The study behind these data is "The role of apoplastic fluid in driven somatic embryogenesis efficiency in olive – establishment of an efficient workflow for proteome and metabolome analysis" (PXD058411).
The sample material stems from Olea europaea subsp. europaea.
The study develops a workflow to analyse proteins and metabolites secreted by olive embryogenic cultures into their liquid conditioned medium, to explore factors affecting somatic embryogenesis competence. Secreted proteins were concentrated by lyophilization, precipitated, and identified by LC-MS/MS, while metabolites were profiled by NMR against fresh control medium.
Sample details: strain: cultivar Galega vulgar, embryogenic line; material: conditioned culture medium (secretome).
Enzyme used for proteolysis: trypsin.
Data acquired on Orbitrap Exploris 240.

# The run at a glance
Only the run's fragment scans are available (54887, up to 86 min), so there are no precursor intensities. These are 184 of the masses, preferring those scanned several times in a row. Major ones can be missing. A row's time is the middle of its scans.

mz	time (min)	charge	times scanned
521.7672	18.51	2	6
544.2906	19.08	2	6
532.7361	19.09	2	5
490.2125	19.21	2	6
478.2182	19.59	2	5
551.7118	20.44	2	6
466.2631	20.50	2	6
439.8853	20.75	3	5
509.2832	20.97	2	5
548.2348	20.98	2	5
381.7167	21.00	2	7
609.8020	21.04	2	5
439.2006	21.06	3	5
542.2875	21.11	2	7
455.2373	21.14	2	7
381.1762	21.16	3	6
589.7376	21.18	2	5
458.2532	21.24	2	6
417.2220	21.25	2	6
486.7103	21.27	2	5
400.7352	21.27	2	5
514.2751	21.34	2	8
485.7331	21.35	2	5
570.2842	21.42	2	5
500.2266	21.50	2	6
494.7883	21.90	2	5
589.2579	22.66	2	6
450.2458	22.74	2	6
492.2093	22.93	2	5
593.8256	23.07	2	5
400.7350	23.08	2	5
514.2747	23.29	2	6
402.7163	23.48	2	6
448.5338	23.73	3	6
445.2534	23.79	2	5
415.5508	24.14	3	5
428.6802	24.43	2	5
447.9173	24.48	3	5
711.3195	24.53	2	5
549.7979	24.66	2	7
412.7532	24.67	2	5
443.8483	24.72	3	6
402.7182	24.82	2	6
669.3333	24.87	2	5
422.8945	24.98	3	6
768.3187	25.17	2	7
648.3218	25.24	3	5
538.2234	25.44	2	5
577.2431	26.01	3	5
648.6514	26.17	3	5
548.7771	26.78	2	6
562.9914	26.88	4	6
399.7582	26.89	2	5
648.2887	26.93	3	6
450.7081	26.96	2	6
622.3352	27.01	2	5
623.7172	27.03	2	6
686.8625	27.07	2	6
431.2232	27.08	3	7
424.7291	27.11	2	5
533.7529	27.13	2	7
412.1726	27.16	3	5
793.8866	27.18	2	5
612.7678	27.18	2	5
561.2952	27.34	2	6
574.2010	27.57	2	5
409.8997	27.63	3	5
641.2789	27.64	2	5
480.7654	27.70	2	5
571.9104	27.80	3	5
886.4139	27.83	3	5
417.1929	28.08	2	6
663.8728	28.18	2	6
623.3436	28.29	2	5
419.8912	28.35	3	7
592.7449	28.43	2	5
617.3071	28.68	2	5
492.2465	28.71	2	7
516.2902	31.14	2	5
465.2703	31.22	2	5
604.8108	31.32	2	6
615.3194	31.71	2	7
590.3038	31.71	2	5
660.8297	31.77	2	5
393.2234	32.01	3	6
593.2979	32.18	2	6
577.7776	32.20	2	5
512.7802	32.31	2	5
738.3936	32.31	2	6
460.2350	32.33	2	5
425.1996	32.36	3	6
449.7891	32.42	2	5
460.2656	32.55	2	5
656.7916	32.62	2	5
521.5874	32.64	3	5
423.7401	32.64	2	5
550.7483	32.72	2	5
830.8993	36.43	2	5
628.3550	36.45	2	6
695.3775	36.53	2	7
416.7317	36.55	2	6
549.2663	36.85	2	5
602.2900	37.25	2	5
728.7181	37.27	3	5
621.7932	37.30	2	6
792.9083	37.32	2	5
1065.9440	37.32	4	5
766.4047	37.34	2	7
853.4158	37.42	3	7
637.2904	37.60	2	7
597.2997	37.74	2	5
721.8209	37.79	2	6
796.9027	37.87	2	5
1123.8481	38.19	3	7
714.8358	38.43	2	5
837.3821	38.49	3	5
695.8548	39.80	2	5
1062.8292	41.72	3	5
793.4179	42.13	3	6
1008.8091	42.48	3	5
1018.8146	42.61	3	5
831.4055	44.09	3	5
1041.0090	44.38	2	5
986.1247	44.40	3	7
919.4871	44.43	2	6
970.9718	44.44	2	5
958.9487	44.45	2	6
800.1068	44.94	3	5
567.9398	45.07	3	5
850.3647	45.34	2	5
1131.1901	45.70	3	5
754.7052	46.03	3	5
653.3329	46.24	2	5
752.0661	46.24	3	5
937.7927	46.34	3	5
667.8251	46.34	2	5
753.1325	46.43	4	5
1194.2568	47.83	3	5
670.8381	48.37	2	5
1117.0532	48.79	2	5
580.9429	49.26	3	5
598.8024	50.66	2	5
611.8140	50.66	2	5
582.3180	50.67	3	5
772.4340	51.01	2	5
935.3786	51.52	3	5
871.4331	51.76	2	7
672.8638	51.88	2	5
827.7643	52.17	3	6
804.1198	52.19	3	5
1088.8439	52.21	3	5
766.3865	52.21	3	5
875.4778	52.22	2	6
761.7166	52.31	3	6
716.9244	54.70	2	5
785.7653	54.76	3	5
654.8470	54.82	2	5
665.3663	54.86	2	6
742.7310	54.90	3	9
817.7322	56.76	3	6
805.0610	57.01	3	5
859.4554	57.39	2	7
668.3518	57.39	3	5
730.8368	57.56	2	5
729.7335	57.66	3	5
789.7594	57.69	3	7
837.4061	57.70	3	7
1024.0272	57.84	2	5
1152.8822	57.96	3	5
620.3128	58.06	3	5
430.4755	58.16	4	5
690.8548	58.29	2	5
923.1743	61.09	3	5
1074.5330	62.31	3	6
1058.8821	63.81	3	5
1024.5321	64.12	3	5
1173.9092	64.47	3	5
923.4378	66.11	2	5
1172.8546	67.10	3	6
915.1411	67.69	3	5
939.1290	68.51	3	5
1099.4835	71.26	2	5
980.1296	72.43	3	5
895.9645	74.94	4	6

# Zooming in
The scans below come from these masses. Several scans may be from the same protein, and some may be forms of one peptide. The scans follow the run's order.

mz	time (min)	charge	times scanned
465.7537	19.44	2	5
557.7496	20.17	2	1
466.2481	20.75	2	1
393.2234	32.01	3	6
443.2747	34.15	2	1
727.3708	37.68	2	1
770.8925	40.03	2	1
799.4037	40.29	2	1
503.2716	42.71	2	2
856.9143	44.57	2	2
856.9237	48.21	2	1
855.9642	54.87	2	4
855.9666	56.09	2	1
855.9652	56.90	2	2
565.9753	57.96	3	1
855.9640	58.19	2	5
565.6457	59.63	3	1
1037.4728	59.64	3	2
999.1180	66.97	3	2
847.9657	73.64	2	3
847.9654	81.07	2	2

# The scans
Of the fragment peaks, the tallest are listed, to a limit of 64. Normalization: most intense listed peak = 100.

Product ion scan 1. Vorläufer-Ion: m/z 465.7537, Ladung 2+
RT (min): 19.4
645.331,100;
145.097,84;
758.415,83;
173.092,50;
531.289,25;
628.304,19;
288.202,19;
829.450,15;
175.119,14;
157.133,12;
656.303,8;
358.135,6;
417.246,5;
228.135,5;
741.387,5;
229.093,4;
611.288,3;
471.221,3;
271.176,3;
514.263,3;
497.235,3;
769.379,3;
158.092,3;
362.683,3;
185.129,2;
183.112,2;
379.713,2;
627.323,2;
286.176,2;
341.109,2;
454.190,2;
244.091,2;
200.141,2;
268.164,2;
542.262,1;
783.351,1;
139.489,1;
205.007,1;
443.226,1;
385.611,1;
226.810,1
Assigned peaks:
m/z 145.097: a2
m/z 157.133: internal AI-CO
m/z 158.092: y1-NH3
m/z 173.092: b2
m/z 175.119: y1
m/z 185.129: internal AI
m/z 228.135: internal IN
m/z 229.093: internal NN
m/z 244.091: internal NE
m/z 268.164: b3-H2O
m/z 271.176: y2-NH3
m/z 286.176: b3
m/z 288.202: y2
m/z 358.135: internal NNE
m/z 379.713: y6^2
m/z 417.246: y3
m/z 471.221: internal INNE
m/z 497.235: b5-NH3
m/z 514.263: b5
m/z 531.289: y4
m/z 627.323: y5-H2O
m/z 628.304: y5-NH3
m/z 645.331: y5
m/z 741.387: y6-NH3
m/z 758.415: y6
m/z 829.450: y7
Possible identities:
* TAINNELR (99%)
Source protein: Peroxidase (OLEA9_A000398, A0A8S0QYF1)

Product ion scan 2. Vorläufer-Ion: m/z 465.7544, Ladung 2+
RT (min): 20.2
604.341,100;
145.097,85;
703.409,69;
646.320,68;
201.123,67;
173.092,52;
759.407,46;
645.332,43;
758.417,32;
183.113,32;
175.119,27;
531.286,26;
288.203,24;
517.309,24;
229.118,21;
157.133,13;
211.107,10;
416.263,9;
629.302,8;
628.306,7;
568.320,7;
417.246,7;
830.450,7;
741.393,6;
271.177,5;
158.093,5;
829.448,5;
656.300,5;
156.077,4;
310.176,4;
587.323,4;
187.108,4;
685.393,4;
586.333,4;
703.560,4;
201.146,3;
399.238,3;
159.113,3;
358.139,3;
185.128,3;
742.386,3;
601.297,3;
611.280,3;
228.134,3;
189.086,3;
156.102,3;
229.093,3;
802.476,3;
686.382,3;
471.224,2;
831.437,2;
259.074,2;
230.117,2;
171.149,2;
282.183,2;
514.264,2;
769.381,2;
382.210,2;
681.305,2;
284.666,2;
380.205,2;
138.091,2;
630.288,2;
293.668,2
Same precursor as scan 1. Recurring here: scan 1's b5, y1, y2, y3, y4, y5, y6 and y7.
Assigned peaks:
m/z 145.097: a2
m/z 158.093: y1-NH3
m/z 173.092: b2
m/z 175.119: y1
m/z 271.177: y2-NH3
m/z 288.203: y2
m/z 358.139: internal NNE
m/z 382.210: b4-H2O
m/z 399.238: y3-H2O
m/z 417.246: y3
m/z 514.264: b5
m/z 531.286: y4
m/z 628.306: y5-NH3
m/z 645.332: y5
m/z 741.393: y6-NH3
m/z 758.417: y6
m/z 829.448: y7
Possible identities:
* TAINNELR (99%)
Source protein: Peroxidase (OLEA9_A000398, A0A8S0QYF1)

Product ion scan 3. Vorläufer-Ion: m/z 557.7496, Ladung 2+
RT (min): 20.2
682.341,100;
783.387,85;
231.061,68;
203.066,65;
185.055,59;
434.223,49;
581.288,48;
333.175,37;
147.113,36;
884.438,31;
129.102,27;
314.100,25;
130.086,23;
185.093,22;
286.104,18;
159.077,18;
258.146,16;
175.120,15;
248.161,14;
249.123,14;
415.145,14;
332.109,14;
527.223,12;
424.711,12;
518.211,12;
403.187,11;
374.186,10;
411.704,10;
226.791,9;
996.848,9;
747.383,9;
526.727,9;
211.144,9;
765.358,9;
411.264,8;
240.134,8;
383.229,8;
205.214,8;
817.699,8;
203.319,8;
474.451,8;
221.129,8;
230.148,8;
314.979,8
Assigned peaks:
m/z 129.102: y1-H2O
m/z 130.086: y1-NH3
m/z 147.113: y1
m/z 159.077: internal TG
m/z 203.066: a2
m/z 221.129: internal TF-CO
m/z 231.061: b2
m/z 249.123: internal TF
m/z 258.146: y2-H2O
m/z 314.100: b3-H2O
m/z 332.109: b3
m/z 333.175: y3
m/z 415.145: b4-H2O
m/z 434.223: y4
m/z 581.288: y5
m/z 682.341: y6
m/z 783.387: y7
m/z 884.438: y8
Possible identities:
* DDTTTFTGEK (99%)
Source protein: Peroxidase (OLEA9_A000398, A0A8S0QYF1)

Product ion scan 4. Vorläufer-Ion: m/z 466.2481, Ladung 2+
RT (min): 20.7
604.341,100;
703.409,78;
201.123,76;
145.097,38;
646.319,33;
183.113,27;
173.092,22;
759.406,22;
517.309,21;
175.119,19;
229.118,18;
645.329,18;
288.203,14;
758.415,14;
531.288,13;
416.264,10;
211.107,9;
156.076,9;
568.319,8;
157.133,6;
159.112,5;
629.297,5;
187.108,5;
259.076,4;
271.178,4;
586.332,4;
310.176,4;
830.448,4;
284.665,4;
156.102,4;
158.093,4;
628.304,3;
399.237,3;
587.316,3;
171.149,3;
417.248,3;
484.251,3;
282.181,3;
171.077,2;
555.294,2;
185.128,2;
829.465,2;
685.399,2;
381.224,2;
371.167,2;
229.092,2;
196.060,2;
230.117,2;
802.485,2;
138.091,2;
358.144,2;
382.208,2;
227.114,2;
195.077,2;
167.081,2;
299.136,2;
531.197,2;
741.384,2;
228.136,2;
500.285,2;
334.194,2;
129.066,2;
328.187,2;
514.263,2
Against scan 2, the neutral mass is about 0.99 Da heavier. The peaks in common include that scan's b2, y1, y2, y3 and y4. Shifted by that mass: that scan's y5 to 646.319, y6 to 759.406, y7 to 830.448.
Assigned peaks:
m/z 145.097: a2
m/z 158.093: y1-NH3
m/z 173.092: b2
m/z 175.119: y1
m/z 271.178: y2-NH3
m/z 288.203: y2
m/z 399.237: y3-H2O
m/z 417.248: y3
m/z 514.263: y4-NH3
m/z 531.288: y4
m/z 628.304: y5-H2O
m/z 629.297: y5-NH3
m/z 646.319: y5
m/z 741.384: y6-H2O
m/z 759.406: y6
m/z 830.448: y7
Possible identities:
* TAIN[Deamidated]NELR (98%)
Source protein: Peroxidase (OLEA9_A000398, A0A8S0QYF1)

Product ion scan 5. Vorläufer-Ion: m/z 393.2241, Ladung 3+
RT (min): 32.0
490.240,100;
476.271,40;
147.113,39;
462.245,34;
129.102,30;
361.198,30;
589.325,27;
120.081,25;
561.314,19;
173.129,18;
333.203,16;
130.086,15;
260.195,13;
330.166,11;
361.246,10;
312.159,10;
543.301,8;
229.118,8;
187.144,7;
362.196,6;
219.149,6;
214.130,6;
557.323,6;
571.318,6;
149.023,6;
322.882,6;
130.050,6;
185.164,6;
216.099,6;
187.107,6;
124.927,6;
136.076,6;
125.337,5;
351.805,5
Assigned peaks:
m/z 120.081: imm F
m/z 129.102: y1-H2O
m/z 130.086: y1-NH3
m/z 147.113: y1
m/z 214.130: b2
m/z 229.118: internal EV
m/z 260.195: y2
m/z 330.166: internal IDT
m/z 333.203: a3
m/z 361.198: b3
m/z 361.246: y3
m/z 462.245: a4
m/z 476.271: y4
m/z 490.240: b4
Possible identities:
* RGFEVIDTIK (99%)
Source protein: Peroxidase (OLEA9_A000398, A0A8S0QYF1)

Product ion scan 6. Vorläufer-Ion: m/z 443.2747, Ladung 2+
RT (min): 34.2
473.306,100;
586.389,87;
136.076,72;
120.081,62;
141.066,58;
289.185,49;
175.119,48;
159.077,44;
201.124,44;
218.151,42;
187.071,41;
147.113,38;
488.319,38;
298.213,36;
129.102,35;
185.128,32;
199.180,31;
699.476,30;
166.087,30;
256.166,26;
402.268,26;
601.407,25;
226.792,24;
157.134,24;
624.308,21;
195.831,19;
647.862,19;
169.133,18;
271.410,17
Assigned peaks:
m/z 129.102: y1-H2O
m/z 147.113: y1
m/z 157.134: internal LA-CO
m/z 159.077: a2
m/z 185.128: internal LA
m/z 187.071: b2
m/z 201.124: y2-NH3
m/z 218.151: y2
m/z 256.166: internal ALA
m/z 289.185: y3
m/z 298.213: internal ILA
m/z 402.268: y4
m/z 473.306: y5
m/z 586.389: y6
m/z 699.476: y7
Possible identities:
* ADILALAAK (99%)
Source protein: Peroxidase (OLEA9_A000398, A0A8S0QYF1)

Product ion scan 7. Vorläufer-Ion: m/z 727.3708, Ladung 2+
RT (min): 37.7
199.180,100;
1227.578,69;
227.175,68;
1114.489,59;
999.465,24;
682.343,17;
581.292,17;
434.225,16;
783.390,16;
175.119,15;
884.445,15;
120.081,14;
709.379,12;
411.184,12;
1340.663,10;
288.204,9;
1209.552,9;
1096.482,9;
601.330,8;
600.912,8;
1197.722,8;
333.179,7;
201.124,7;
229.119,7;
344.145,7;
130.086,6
Compared with scan 3, this peptide measures about 339.24 Da heavier. Shared peaks include that scan's y3, y4, y5, y6, y7 and y8.
Assigned peaks:
m/z 120.081: imm F
m/z 130.086: y1-NH3
m/z 199.180: a2
m/z 201.124: internal LD-CO
m/z 227.175: b2
m/z 229.119: internal LD
m/z 333.179: y3
m/z 344.145: internal LDD
m/z 434.225: y4
m/z 581.292: y5
m/z 682.343: y6
m/z 783.390: y7
m/z 884.445: y8
m/z 999.465: y9
m/z 1096.482: y10-H2O
m/z 1114.489: y10
m/z 1227.578: y11
m/z 1340.663: y12
Possible identities:
* ILLDDTTTFTGEK (99%)
Source protein: Peroxidase (OLEA9_A000398, A0A8S0QYF1)

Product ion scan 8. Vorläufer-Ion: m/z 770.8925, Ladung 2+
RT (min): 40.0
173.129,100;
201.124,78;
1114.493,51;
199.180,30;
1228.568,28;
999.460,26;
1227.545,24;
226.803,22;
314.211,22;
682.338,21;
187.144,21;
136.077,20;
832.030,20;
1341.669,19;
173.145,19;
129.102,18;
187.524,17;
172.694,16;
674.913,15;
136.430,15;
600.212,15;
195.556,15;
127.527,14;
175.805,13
Relative to scan 7, this peptide measures about 87.04 Da heavier. Recurring here: that scan's y6, y9 and y10. Moved by the same mass: scan 7's b2 to 314.211 (b3 here).
Assigned peaks:
m/z 129.102: y1-H2O
m/z 173.129: a2
m/z 201.124: b2
m/z 314.211: b3
m/z 682.338: y6
m/z 999.460: y9
m/z 1114.493: y10
Possible identities:
* SILLDDTTTFTGEK (90%)
Source protein: Peroxidase (OLEA9_A000398, A0A8S0QYF1)

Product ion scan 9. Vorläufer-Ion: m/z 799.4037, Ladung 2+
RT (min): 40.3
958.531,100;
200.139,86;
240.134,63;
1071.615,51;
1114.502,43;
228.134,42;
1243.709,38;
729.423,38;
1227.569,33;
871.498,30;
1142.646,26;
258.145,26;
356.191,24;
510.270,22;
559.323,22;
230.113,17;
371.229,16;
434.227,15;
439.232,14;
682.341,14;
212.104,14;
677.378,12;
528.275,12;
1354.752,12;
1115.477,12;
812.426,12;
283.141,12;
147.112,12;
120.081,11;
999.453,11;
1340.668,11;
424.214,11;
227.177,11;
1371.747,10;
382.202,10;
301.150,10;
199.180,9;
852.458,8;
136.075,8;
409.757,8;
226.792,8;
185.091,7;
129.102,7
Against scan 8, this peptide measures about 57.02 Da heavier. Recurring here: scan 8's y6, y9 and y10. Moved by the same mass: that scan's b2 to 258.145 (b3 here), b3 to 371.229 (b4 here).
Assigned peaks:
m/z 120.081: imm F
m/z 129.102: y1-H2O
m/z 147.112: y1
m/z 240.134: b3-H2O
m/z 258.145: b3
m/z 371.229: b4
m/z 434.227: y4
m/z 682.341: y6
m/z 999.453: y9
m/z 1114.502: y10
m/z 1227.569: y11
m/z 1340.668: y12
Possible identities:
* GSILLDDTTTFTGEK (99%)
Source protein: Peroxidase (OLEA9_A000398, A0A8S0QYF1)

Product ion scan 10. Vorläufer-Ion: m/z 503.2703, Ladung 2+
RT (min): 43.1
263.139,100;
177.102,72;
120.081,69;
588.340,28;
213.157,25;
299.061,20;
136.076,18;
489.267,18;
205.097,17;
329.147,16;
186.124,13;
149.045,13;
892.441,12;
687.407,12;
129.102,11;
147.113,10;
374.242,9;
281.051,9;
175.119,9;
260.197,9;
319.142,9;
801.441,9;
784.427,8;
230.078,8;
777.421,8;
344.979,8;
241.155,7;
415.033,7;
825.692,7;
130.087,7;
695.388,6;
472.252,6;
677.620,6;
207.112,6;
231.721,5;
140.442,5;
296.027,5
Assigned peaks:
m/z 120.081: imm F
m/z 129.102: y1-H2O
m/z 130.087: y1-NH3
m/z 147.113: y1
m/z 177.102: a2
m/z 205.097: b2
m/z 230.078: internal DN
m/z 260.197: y2
m/z 319.142: b3
m/z 329.147: internal VDN
m/z 374.242: y3
m/z 489.267: y4
m/z 588.340: y5
m/z 687.407: y6
m/z 784.427: y7-NH3
m/z 801.441: y7
Possible identities:
* GFNVVDNIK (99%)
Source protein: a variant or close relative of Peroxidase (OLEA9_A000398, A0A8S0QYF1)

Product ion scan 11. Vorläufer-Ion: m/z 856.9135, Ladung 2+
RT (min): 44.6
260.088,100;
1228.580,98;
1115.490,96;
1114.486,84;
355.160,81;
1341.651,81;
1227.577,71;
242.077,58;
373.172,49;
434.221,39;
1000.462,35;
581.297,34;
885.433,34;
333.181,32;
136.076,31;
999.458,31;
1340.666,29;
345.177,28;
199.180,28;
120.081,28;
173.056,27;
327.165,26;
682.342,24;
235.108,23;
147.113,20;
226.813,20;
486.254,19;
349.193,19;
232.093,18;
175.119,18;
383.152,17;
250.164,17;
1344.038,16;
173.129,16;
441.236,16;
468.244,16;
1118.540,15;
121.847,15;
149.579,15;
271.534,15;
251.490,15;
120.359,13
Compared with scan 9, the neutral mass is about 115.02 Da heavier. Shared peaks include that scan's y1, y4, y6, y9, y10, y11 and y12. Shifted by that mass: that scan's b3 to 373.172 (b4 here), b4 to 486.254 (b5 here).
Assigned peaks:
m/z 120.081: imm F
m/z 147.113: y1
m/z 173.056: b2
m/z 232.093: a3
m/z 242.077: b3-H2O
m/z 260.088: b3
m/z 333.181: y3
m/z 345.177: a4
m/z 355.160: b4-H2O
m/z 373.172: b4
m/z 434.221: y4
m/z 468.244: b5-H2O
m/z 486.254: b5
m/z 581.297: y5
m/z 682.342: y6
m/z 999.458: y9
m/z 1000.462: y9+i
m/z 1114.486: y10
m/z 1115.490: y10+i
m/z 1227.577: y11
m/z 1228.580: y11+i
m/z 1340.666: y12
Possible identities:
* DGSILLDDTTTFTGEK (99%)
Source protein: Peroxidase (OLEA9_A000398, A0A8S0QYF1)

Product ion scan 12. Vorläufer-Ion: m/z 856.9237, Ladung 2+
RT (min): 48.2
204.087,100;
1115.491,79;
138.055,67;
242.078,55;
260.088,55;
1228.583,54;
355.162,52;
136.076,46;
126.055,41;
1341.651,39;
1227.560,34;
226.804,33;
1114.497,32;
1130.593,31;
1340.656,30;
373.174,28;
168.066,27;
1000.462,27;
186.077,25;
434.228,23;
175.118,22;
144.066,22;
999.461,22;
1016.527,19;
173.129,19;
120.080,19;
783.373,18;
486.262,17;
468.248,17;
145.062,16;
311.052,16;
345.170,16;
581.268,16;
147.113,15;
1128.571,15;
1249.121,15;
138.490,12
The same precursor as scan 11, but 4 min later. Recurring here: scan 11's b4, b5, y1, y4, y9, y10, y11 and y12.
Assigned peaks:
m/z 120.080: imm F
m/z 145.062: a2
m/z 147.113: y1
m/z 242.078: b3-H2O
m/z 260.088: b3
m/z 355.162: b4-H2O
m/z 373.174: b4
m/z 434.228: y4
m/z 468.248: b5-H2O
m/z 486.262: b5
m/z 783.373: y7
m/z 999.461: y9
m/z 1000.462: y9+i
m/z 1114.497: y10
m/z 1227.560: y11
m/z 1340.656: y12
m/z 1341.651: y12+i
Possible identities:
* DGSILLDDTTTFTGEK (90%)
Source protein: Peroxidase (OLEA9_A000398, A0A8S0QYF1)

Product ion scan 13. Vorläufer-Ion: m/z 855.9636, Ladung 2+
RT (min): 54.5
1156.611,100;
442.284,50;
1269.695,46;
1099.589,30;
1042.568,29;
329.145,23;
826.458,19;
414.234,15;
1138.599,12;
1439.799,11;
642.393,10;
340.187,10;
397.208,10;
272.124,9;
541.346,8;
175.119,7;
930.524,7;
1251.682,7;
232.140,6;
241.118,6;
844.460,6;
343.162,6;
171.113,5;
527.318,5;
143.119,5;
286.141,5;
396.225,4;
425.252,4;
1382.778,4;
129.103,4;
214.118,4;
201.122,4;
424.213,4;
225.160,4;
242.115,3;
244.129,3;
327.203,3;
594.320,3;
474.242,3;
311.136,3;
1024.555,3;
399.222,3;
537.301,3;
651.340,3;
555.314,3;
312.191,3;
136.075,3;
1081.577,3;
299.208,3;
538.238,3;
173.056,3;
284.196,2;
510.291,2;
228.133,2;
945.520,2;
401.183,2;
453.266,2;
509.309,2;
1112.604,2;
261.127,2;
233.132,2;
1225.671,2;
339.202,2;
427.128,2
Assigned peaks:
m/z 143.119: internal GL-CO
m/z 171.113: internal GL
m/z 173.056: b2
m/z 175.119: y1
m/z 201.122: internal TV
m/z 214.118: internal GVG
m/z 228.133: internal LGG
m/z 232.140: y2
m/z 244.129: a3
m/z 272.124: b3
m/z 284.196: internal GLL
m/z 311.136: b4-H2O
m/z 327.203: internal GVGL
m/z 329.145: b4
m/z 401.183: internal PTW[Oxidation]
m/z 425.252: y4-NH3
m/z 527.318: a6
m/z 537.301: b6-H2O
m/z 541.346: y5
m/z 555.314: b6
m/z 594.320: b7-H2O
m/z 642.393: y6
m/z 651.340: b8-H2O
m/z 826.458: y7-H2O
m/z 844.460: y7
m/z 945.520: y8
m/z 1024.555: y9-H2O
m/z 1042.568: y9
m/z 1081.577: y10-H2O
m/z 1099.589: y10
m/z 1138.599: y11-H2O
m/z 1156.611: y11
m/z 1251.682: y12-H2O
m/z 1269.695: y12
m/z 1382.778: y13
m/z 1439.799: y14
Possible identities:
* DGVGLLGGPTW[Oxidation]TVPLGR (90%)
Source protein: Peroxidase (OLEA9_A000398, A0A8S0QYF1)

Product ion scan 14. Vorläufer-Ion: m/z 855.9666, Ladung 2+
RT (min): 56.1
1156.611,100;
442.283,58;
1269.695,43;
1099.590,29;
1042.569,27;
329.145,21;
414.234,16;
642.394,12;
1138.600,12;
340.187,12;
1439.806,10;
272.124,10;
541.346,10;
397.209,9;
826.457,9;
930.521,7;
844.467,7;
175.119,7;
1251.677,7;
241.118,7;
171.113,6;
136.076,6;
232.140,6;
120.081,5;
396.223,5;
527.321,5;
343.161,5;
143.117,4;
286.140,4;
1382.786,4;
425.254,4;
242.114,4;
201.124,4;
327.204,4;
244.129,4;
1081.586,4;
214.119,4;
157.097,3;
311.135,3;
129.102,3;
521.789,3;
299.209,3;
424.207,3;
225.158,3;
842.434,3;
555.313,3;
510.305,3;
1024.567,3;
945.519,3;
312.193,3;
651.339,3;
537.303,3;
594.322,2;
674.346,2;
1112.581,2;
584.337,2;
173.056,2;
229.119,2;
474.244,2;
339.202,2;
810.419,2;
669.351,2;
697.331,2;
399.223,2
Same precursor as scan 13, but 2 min later. Shared peaks include scan 13's y7, y8, y9, y10, y11, y12, y13 and y14.
Assigned peaks:
m/z 129.102: internal GV-CO
m/z 143.117: internal GL-CO
m/z 157.097: internal GV
m/z 171.113: internal GL
m/z 173.056: b2
m/z 175.119: y1
m/z 201.124: internal TV
m/z 214.119: internal GVG
m/z 232.140: y2
m/z 244.129: a3
m/z 272.124: b3
m/z 311.135: b4-H2O
m/z 327.204: internal GVGL
m/z 329.145: b4
m/z 425.254: y4-NH3
m/z 521.789: y9^2
m/z 527.321: a6
m/z 537.303: b6-H2O
m/z 541.346: y5
m/z 555.313: b6
m/z 594.322: b7-H2O
m/z 642.394: y6
m/z 669.351: b8
m/z 826.457: y7-H2O
m/z 844.467: y7
m/z 945.519: y8
m/z 1024.567: y9-H2O
m/z 1042.569: y9
m/z 1081.586: y10-H2O
m/z 1099.590: y10
m/z 1138.600: y11-H2O
m/z 1156.611: y11
m/z 1251.677: y12-H2O
m/z 1269.695: y12
m/z 1382.786: y13
m/z 1439.806: y14
Possible identities:
* DGVGLLGGPTW[Oxidation]TVPLGR (90%)
Source protein: Peroxidase (OLEA9_A000398, A0A8S0QYF1)

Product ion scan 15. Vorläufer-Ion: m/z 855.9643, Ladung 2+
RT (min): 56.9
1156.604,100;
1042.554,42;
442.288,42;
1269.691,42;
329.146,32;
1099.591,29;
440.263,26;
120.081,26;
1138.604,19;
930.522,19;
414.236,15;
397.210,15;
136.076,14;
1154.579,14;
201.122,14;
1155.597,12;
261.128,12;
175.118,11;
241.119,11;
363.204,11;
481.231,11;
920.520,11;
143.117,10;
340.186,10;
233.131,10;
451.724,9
Assigned peaks:
m/z 175.118: y1
m/z 201.122: internal TV
m/z 329.146: b4
m/z 1042.554: y9
m/z 1099.591: y10
m/z 1138.604: y11-H2O
m/z 1156.604: y11
m/z 1269.691: y12
Possible identities:
* DGVGLLGGPTW[Oxidation]TVPLGR (30%)
* DGVGLLGGPTWTVP[Oxidation]LGR (5%)
* anything else (65%)
Source protein: Peroxidase (OLEA9_A000398, A0A8S0QYF1), if the peptide is right

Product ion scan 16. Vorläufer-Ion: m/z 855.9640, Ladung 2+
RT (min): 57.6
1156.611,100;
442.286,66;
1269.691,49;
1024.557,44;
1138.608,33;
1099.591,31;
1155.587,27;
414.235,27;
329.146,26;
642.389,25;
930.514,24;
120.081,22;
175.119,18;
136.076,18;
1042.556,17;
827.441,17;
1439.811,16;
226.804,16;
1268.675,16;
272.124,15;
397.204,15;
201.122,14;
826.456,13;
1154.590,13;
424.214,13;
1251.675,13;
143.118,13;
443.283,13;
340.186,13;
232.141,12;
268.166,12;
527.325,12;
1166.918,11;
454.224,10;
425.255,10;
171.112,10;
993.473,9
Same precursor as scan 13, but 3 min later. The peaks in common include that scan's y1, y2, y6, y9, y10, y11, y12 and y14.
Assigned peaks:
m/z 143.118: internal GL-CO
m/z 171.112: internal GL
m/z 175.119: y1
m/z 201.122: internal TV
m/z 232.141: y2
m/z 268.166: internal PLG
m/z 272.124: b3
m/z 329.146: b4
m/z 424.214: b5-H2O
m/z 425.255: y4-NH3
m/z 642.389: y6
m/z 826.456: y7-H2O
m/z 827.441: y7-NH3
m/z 1024.557: y9-H2O
m/z 1042.556: y9
m/z 1099.591: y10
m/z 1138.608: y11-H2O
m/z 1156.611: y11
m/z 1251.675: y12-H2O
m/z 1269.691: y12
m/z 1439.811: y14
Possible identities:
* DGVGLLGGPTW[Oxidation]TVPLGR (65%)
* DGVGLLGGP[Oxidation]TWTVPLGR (5%)
* anything else (30%)
Source protein: Peroxidase (OLEA9_A000398, A0A8S0QYF1), if the peptide is right

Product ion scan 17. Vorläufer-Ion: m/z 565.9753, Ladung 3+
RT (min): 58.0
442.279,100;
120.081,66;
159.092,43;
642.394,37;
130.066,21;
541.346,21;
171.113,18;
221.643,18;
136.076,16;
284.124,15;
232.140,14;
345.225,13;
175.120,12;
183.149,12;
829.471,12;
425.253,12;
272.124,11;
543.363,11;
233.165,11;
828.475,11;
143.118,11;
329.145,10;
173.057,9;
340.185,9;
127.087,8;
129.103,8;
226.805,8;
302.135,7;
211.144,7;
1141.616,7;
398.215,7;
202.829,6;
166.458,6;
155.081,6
Assigned peaks:
m/z 127.087: internal GP-CO
m/z 143.118: internal GL-CO
m/z 155.081: internal GP
m/z 159.092: imm W
m/z 171.113: internal GL
m/z 173.057: b2
m/z 175.120: y1
m/z 183.149: internal PL-CO
m/z 211.144: internal PL
m/z 221.643: y4^2
m/z 232.140: y2
m/z 272.124: b3
m/z 329.145: b4
m/z 345.225: y3
m/z 425.253: y4-NH3
m/z 442.279: y4
m/z 541.346: y5
m/z 642.394: y6
m/z 828.475: y7
Possible identities:
* DGVGLLGGPTWTVPLGR picked at isotope +1 (90%)
Source protein: Peroxidase (OLEA9_A000398, A0A8S0QYF1)

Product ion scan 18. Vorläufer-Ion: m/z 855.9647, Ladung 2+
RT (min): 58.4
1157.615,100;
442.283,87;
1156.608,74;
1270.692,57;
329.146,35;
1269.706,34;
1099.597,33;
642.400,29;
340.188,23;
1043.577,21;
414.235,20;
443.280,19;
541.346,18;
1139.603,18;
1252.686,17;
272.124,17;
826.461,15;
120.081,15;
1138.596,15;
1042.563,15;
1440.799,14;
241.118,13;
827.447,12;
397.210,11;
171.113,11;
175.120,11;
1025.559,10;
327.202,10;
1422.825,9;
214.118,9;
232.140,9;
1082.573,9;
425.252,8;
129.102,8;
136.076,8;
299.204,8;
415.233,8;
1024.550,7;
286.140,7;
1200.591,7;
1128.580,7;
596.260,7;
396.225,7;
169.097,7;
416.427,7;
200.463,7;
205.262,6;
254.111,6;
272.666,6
The same precursor as scan 13, but 4 min later. Shared peaks include that scan's y1, y2, y5, y6, y9, y10, y11 and y12.
Assigned peaks:
m/z 171.113: internal GL
m/z 175.120: y1
m/z 214.118: internal GVG
m/z 232.140: y2
m/z 254.111: b3-H2O
m/z 272.124: b3
m/z 327.202: internal GVGL
m/z 329.146: b4
m/z 425.252: y4-NH3
m/z 442.283: y4
m/z 541.346: y5
m/z 642.400: y6
m/z 826.461: y7-H2O
m/z 827.447: y7-NH3
m/z 1024.550: y9-H2O
m/z 1025.559: y9-NH3
m/z 1042.563: y9
m/z 1082.573: y10-NH3
m/z 1099.597: y10
m/z 1138.596: y11-H2O
m/z 1139.603: y11-NH3
m/z 1156.608: y11
m/z 1157.615: y11+i
m/z 1252.686: y12-NH3
m/z 1269.706: y12
Possible identities:
* DGVGLLGGPTW[Oxidation]TVPLGR (65%)
* DGVGLLGGP[Oxidation]TWTVPLGR (5%)
* anything else (30%)
Source protein: Peroxidase (OLEA9_A000398, A0A8S0QYF1), if the peptide is right

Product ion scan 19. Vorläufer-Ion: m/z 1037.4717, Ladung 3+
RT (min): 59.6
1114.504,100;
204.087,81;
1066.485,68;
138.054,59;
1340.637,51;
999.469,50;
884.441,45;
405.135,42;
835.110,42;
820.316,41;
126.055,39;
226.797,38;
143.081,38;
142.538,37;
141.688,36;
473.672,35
Assigned peaks:
m/z 820.316: b14-NH3^2
m/z 884.441: y8
m/z 999.469: y9
m/z 1066.485: b8
m/z 1114.504: y10
Possible identities:
* LFFHDC[Carbamidomethyl]FVNGC[Carbamidomethyl]DGSILLDDTTTFTGEK picked at isotope +1 (50%)
* LFFHDC[Carbamidomethyl]FVN[Deamidated]GC[Carbamidomethyl]DGSILLDDTTTFTGEK (5%)
* anything else (45%)
Source protein: Peroxidase (OLEA9_A000398, A0A8S0QYF1), if the peptide is right

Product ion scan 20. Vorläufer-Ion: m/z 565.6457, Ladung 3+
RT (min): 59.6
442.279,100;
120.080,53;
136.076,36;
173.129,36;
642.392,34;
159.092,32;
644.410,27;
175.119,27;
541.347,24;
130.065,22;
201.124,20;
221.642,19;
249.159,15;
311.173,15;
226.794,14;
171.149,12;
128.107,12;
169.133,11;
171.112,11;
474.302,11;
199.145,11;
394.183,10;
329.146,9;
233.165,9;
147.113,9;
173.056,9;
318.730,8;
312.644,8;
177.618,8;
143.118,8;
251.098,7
Compared with scan 13, the neutral mass is about 16.00 Da lighter. The peaks in common include scan 13's b2, b4, y1, y5 and y6.
Assigned peaks:
m/z 143.118: internal GL-CO
m/z 159.092: imm W
m/z 171.112: internal GL
m/z 173.056: b2
m/z 173.129: internal TV-CO
m/z 175.119: y1
m/z 201.124: internal TV
m/z 221.642: y4^2
m/z 329.146: b4
m/z 442.279: y4
m/z 541.347: y5
m/z 642.392: y6
Possible identities:
* DGVGLLGGPTWTVPLGR (90%)
Source protein: Peroxidase (OLEA9_A000398, A0A8S0QYF1)

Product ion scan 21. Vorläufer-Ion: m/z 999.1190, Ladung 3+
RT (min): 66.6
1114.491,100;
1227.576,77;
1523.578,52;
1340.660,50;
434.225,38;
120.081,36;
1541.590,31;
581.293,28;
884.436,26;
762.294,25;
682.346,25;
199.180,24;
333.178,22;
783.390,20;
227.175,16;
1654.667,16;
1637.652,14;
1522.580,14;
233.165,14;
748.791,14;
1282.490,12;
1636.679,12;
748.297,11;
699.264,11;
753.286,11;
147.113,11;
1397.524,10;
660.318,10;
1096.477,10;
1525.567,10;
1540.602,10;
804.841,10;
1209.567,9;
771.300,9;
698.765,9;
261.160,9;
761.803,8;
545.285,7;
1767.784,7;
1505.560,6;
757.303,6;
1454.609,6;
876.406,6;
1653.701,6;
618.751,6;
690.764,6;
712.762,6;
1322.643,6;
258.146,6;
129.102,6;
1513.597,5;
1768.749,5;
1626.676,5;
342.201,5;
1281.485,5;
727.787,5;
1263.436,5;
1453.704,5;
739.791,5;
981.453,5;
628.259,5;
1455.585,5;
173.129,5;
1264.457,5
Relative to scan 12, this peptide measures about 1282.50 Da heavier. The peaks in common include scan 12's y1, y4, y7, y10, y11 and y12.
Assigned peaks:
m/z 120.081: imm F
m/z 129.102: y1-H2O
m/z 147.113: y1
m/z 199.180: internal IL-CO
m/z 227.175: internal IL
m/z 233.165: a2
m/z 258.146: y2-H2O
m/z 261.160: b2
m/z 333.178: y3
m/z 342.201: internal LLD
m/z 434.225: y4
m/z 545.285: b4
m/z 581.293: y5
m/z 660.318: b5
m/z 682.346: y6
m/z 783.390: y7
m/z 884.436: y8
m/z 981.453: y9-H2O
m/z 1096.477: y10-H2O
m/z 1114.491: y10
m/z 1209.567: y11-H2O
m/z 1227.576: y11
m/z 1322.643: y12-H2O
m/z 1340.660: y12
m/z 1455.585: b13
Possible identities:
* LFFHDCFVNGCDGSILLDDTTTFTGEK (99%)
Source protein: Peroxidase (OLEA9_A000398, A0A8S0QYF1)

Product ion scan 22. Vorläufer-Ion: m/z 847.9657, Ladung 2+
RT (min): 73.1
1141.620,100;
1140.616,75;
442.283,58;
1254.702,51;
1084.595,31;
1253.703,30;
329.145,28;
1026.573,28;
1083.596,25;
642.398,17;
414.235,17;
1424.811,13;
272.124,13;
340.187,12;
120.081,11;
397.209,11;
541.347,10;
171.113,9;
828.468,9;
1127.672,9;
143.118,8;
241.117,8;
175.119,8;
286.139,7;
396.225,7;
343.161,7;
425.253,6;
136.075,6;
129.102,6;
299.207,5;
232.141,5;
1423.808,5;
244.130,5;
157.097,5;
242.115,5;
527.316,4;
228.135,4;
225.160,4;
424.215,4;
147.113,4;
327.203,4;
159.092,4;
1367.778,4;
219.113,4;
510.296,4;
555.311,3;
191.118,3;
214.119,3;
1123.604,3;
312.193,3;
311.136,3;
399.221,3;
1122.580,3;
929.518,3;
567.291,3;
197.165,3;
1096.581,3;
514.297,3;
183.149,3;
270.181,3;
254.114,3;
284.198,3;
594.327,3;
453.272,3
The same neutral mass as scan 20, in a different charge state, but 13 min later. The peaks in common include scan 20's b4, y1, y5 and y6.
Assigned peaks:
m/z 129.102: internal GV-CO
m/z 143.118: internal GL-CO
m/z 157.097: internal GV
m/z 159.092: imm W
m/z 171.113: internal GL
m/z 175.119: y1
m/z 214.119: internal GVG
m/z 228.135: internal LGG
m/z 232.141: y2
m/z 244.130: a3
m/z 254.114: b3-H2O
m/z 270.181: internal VGL
m/z 272.124: b3
m/z 284.198: internal GLL
m/z 311.136: b4-H2O
m/z 327.203: internal GVGL
m/z 329.145: b4
m/z 424.215: b5-H2O
m/z 425.253: y4-NH3
m/z 527.316: a6
m/z 541.347: y5
m/z 555.311: b6
m/z 594.327: b7-H2O
m/z 642.398: y6
m/z 828.468: y7
m/z 929.518: y8
m/z 1026.573: y9
m/z 1083.596: y10
m/z 1084.595: y10+i
m/z 1140.616: y11
m/z 1141.620: y11+i
m/z 1253.703: y12
m/z 1423.808: y14
Possible identities:
* DGVGLLGGPTWTVPLGR (99%)
Source protein: Peroxidase (OLEA9_A000398, A0A8S0QYF1)

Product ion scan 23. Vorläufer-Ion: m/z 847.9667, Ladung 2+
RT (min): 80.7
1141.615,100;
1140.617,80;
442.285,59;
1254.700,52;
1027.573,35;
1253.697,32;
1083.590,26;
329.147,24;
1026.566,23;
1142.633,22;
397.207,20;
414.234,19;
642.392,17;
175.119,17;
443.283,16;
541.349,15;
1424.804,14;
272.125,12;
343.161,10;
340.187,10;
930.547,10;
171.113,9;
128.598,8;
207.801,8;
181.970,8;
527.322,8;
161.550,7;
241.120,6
Same precursor as scan 22, but 8 min later. The peaks in common include scan 22's b4, y1, y5, y6, y9, y10, y11 and y12.
Assigned peaks:
m/z 171.113: internal GL
m/z 175.119: y1
m/z 272.125: b3
m/z 329.147: b4
m/z 442.285: y4
m/z 541.349: y5
m/z 642.392: y6
m/z 1026.566: y9
m/z 1083.590: y10
m/z 1140.617: y11
m/z 1141.615: y11+i
m/z 1253.697: y12
Possible identities:
* DGVGLLGGPTWTVPLGR (99%)
Source protein: Peroxidase (OLEA9_A000398, A0A8S0QYF1)

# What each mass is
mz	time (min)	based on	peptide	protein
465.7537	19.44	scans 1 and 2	TAINNELR	Peroxidase (A0A8S0QYF1)
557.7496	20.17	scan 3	DDTTTFTGEK	Peroxidase (A0A8S0QYF1)
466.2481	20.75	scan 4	TAIN[Deamidated]NELR	Peroxidase (A0A8S0QYF1)
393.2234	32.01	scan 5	RGFEVIDTIK	Peroxidase (A0A8S0QYF1)
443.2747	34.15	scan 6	ADILALAAK	Peroxidase (A0A8S0QYF1)
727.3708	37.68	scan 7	ILLDDTTTFTGEK	Peroxidase (A0A8S0QYF1)
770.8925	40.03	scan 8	SILLDDTTTFTGEK	Peroxidase (A0A8S0QYF1)
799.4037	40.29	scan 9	GSILLDDTTTFTGEK	Peroxidase (A0A8S0QYF1)
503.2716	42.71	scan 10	GFNVVDNIK	a variant or close relative of Peroxidase (A0A8S0QYF1)
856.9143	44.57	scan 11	DGSILLDDTTTFTGEK	Peroxidase (A0A8S0QYF1)
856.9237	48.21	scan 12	DGSILLDDTTTFTGEK	Peroxidase (A0A8S0QYF1)
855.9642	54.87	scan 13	DGVGLLGGPTW[Oxidation]TVPLGR	Peroxidase (A0A8S0QYF1)
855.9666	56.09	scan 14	DGVGLLGGPTW[Oxidation]TVPLGR	Peroxidase (A0A8S0QYF1)
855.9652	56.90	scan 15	DGVGLLGGPTW[Oxidation]TVPLGR (only a guess)	Peroxidase (A0A8S0QYF1), if the peptide is right
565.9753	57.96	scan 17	DGVGLLGGPTWTVPLGR picked at isotope +1	Peroxidase (A0A8S0QYF1)
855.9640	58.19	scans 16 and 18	DGVGLLGGPTW[Oxidation]TVPLGR (uncertain)	Peroxidase (A0A8S0QYF1), if the peptide is right
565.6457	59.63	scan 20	DGVGLLGGPTWTVPLGR	Peroxidase (A0A8S0QYF1)
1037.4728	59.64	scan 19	LFFHDC[Carbamidomethyl]FVNGC[Carbamidomethyl]DGSILLDDTTTFTGEK picked at isotope +1 (uncertain)	Peroxidase (A0A8S0QYF1), if the peptide is right
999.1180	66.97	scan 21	LFFHDCFVNGCDGSILLDDTTTFTGEK	Peroxidase (A0A8S0QYF1)
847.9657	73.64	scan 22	DGVGLLGGPTWTVPLGR	Peroxidase (A0A8S0QYF1)
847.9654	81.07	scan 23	DGVGLLGGPTWTVPLGR	Peroxidase (A0A8S0QYF1)

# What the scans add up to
- Scans 1, 2, 3, 4, 5, 6, 7, 8, 9, 10, 11, 12, 13, 14, 17, 20, 21, 22 and 23: 11 peptides of Peroxidase (OLEA9_A000398, A0A8S0QYF1) or of its close relatives. Scans 15, 16, 18 and 19 may belong here too.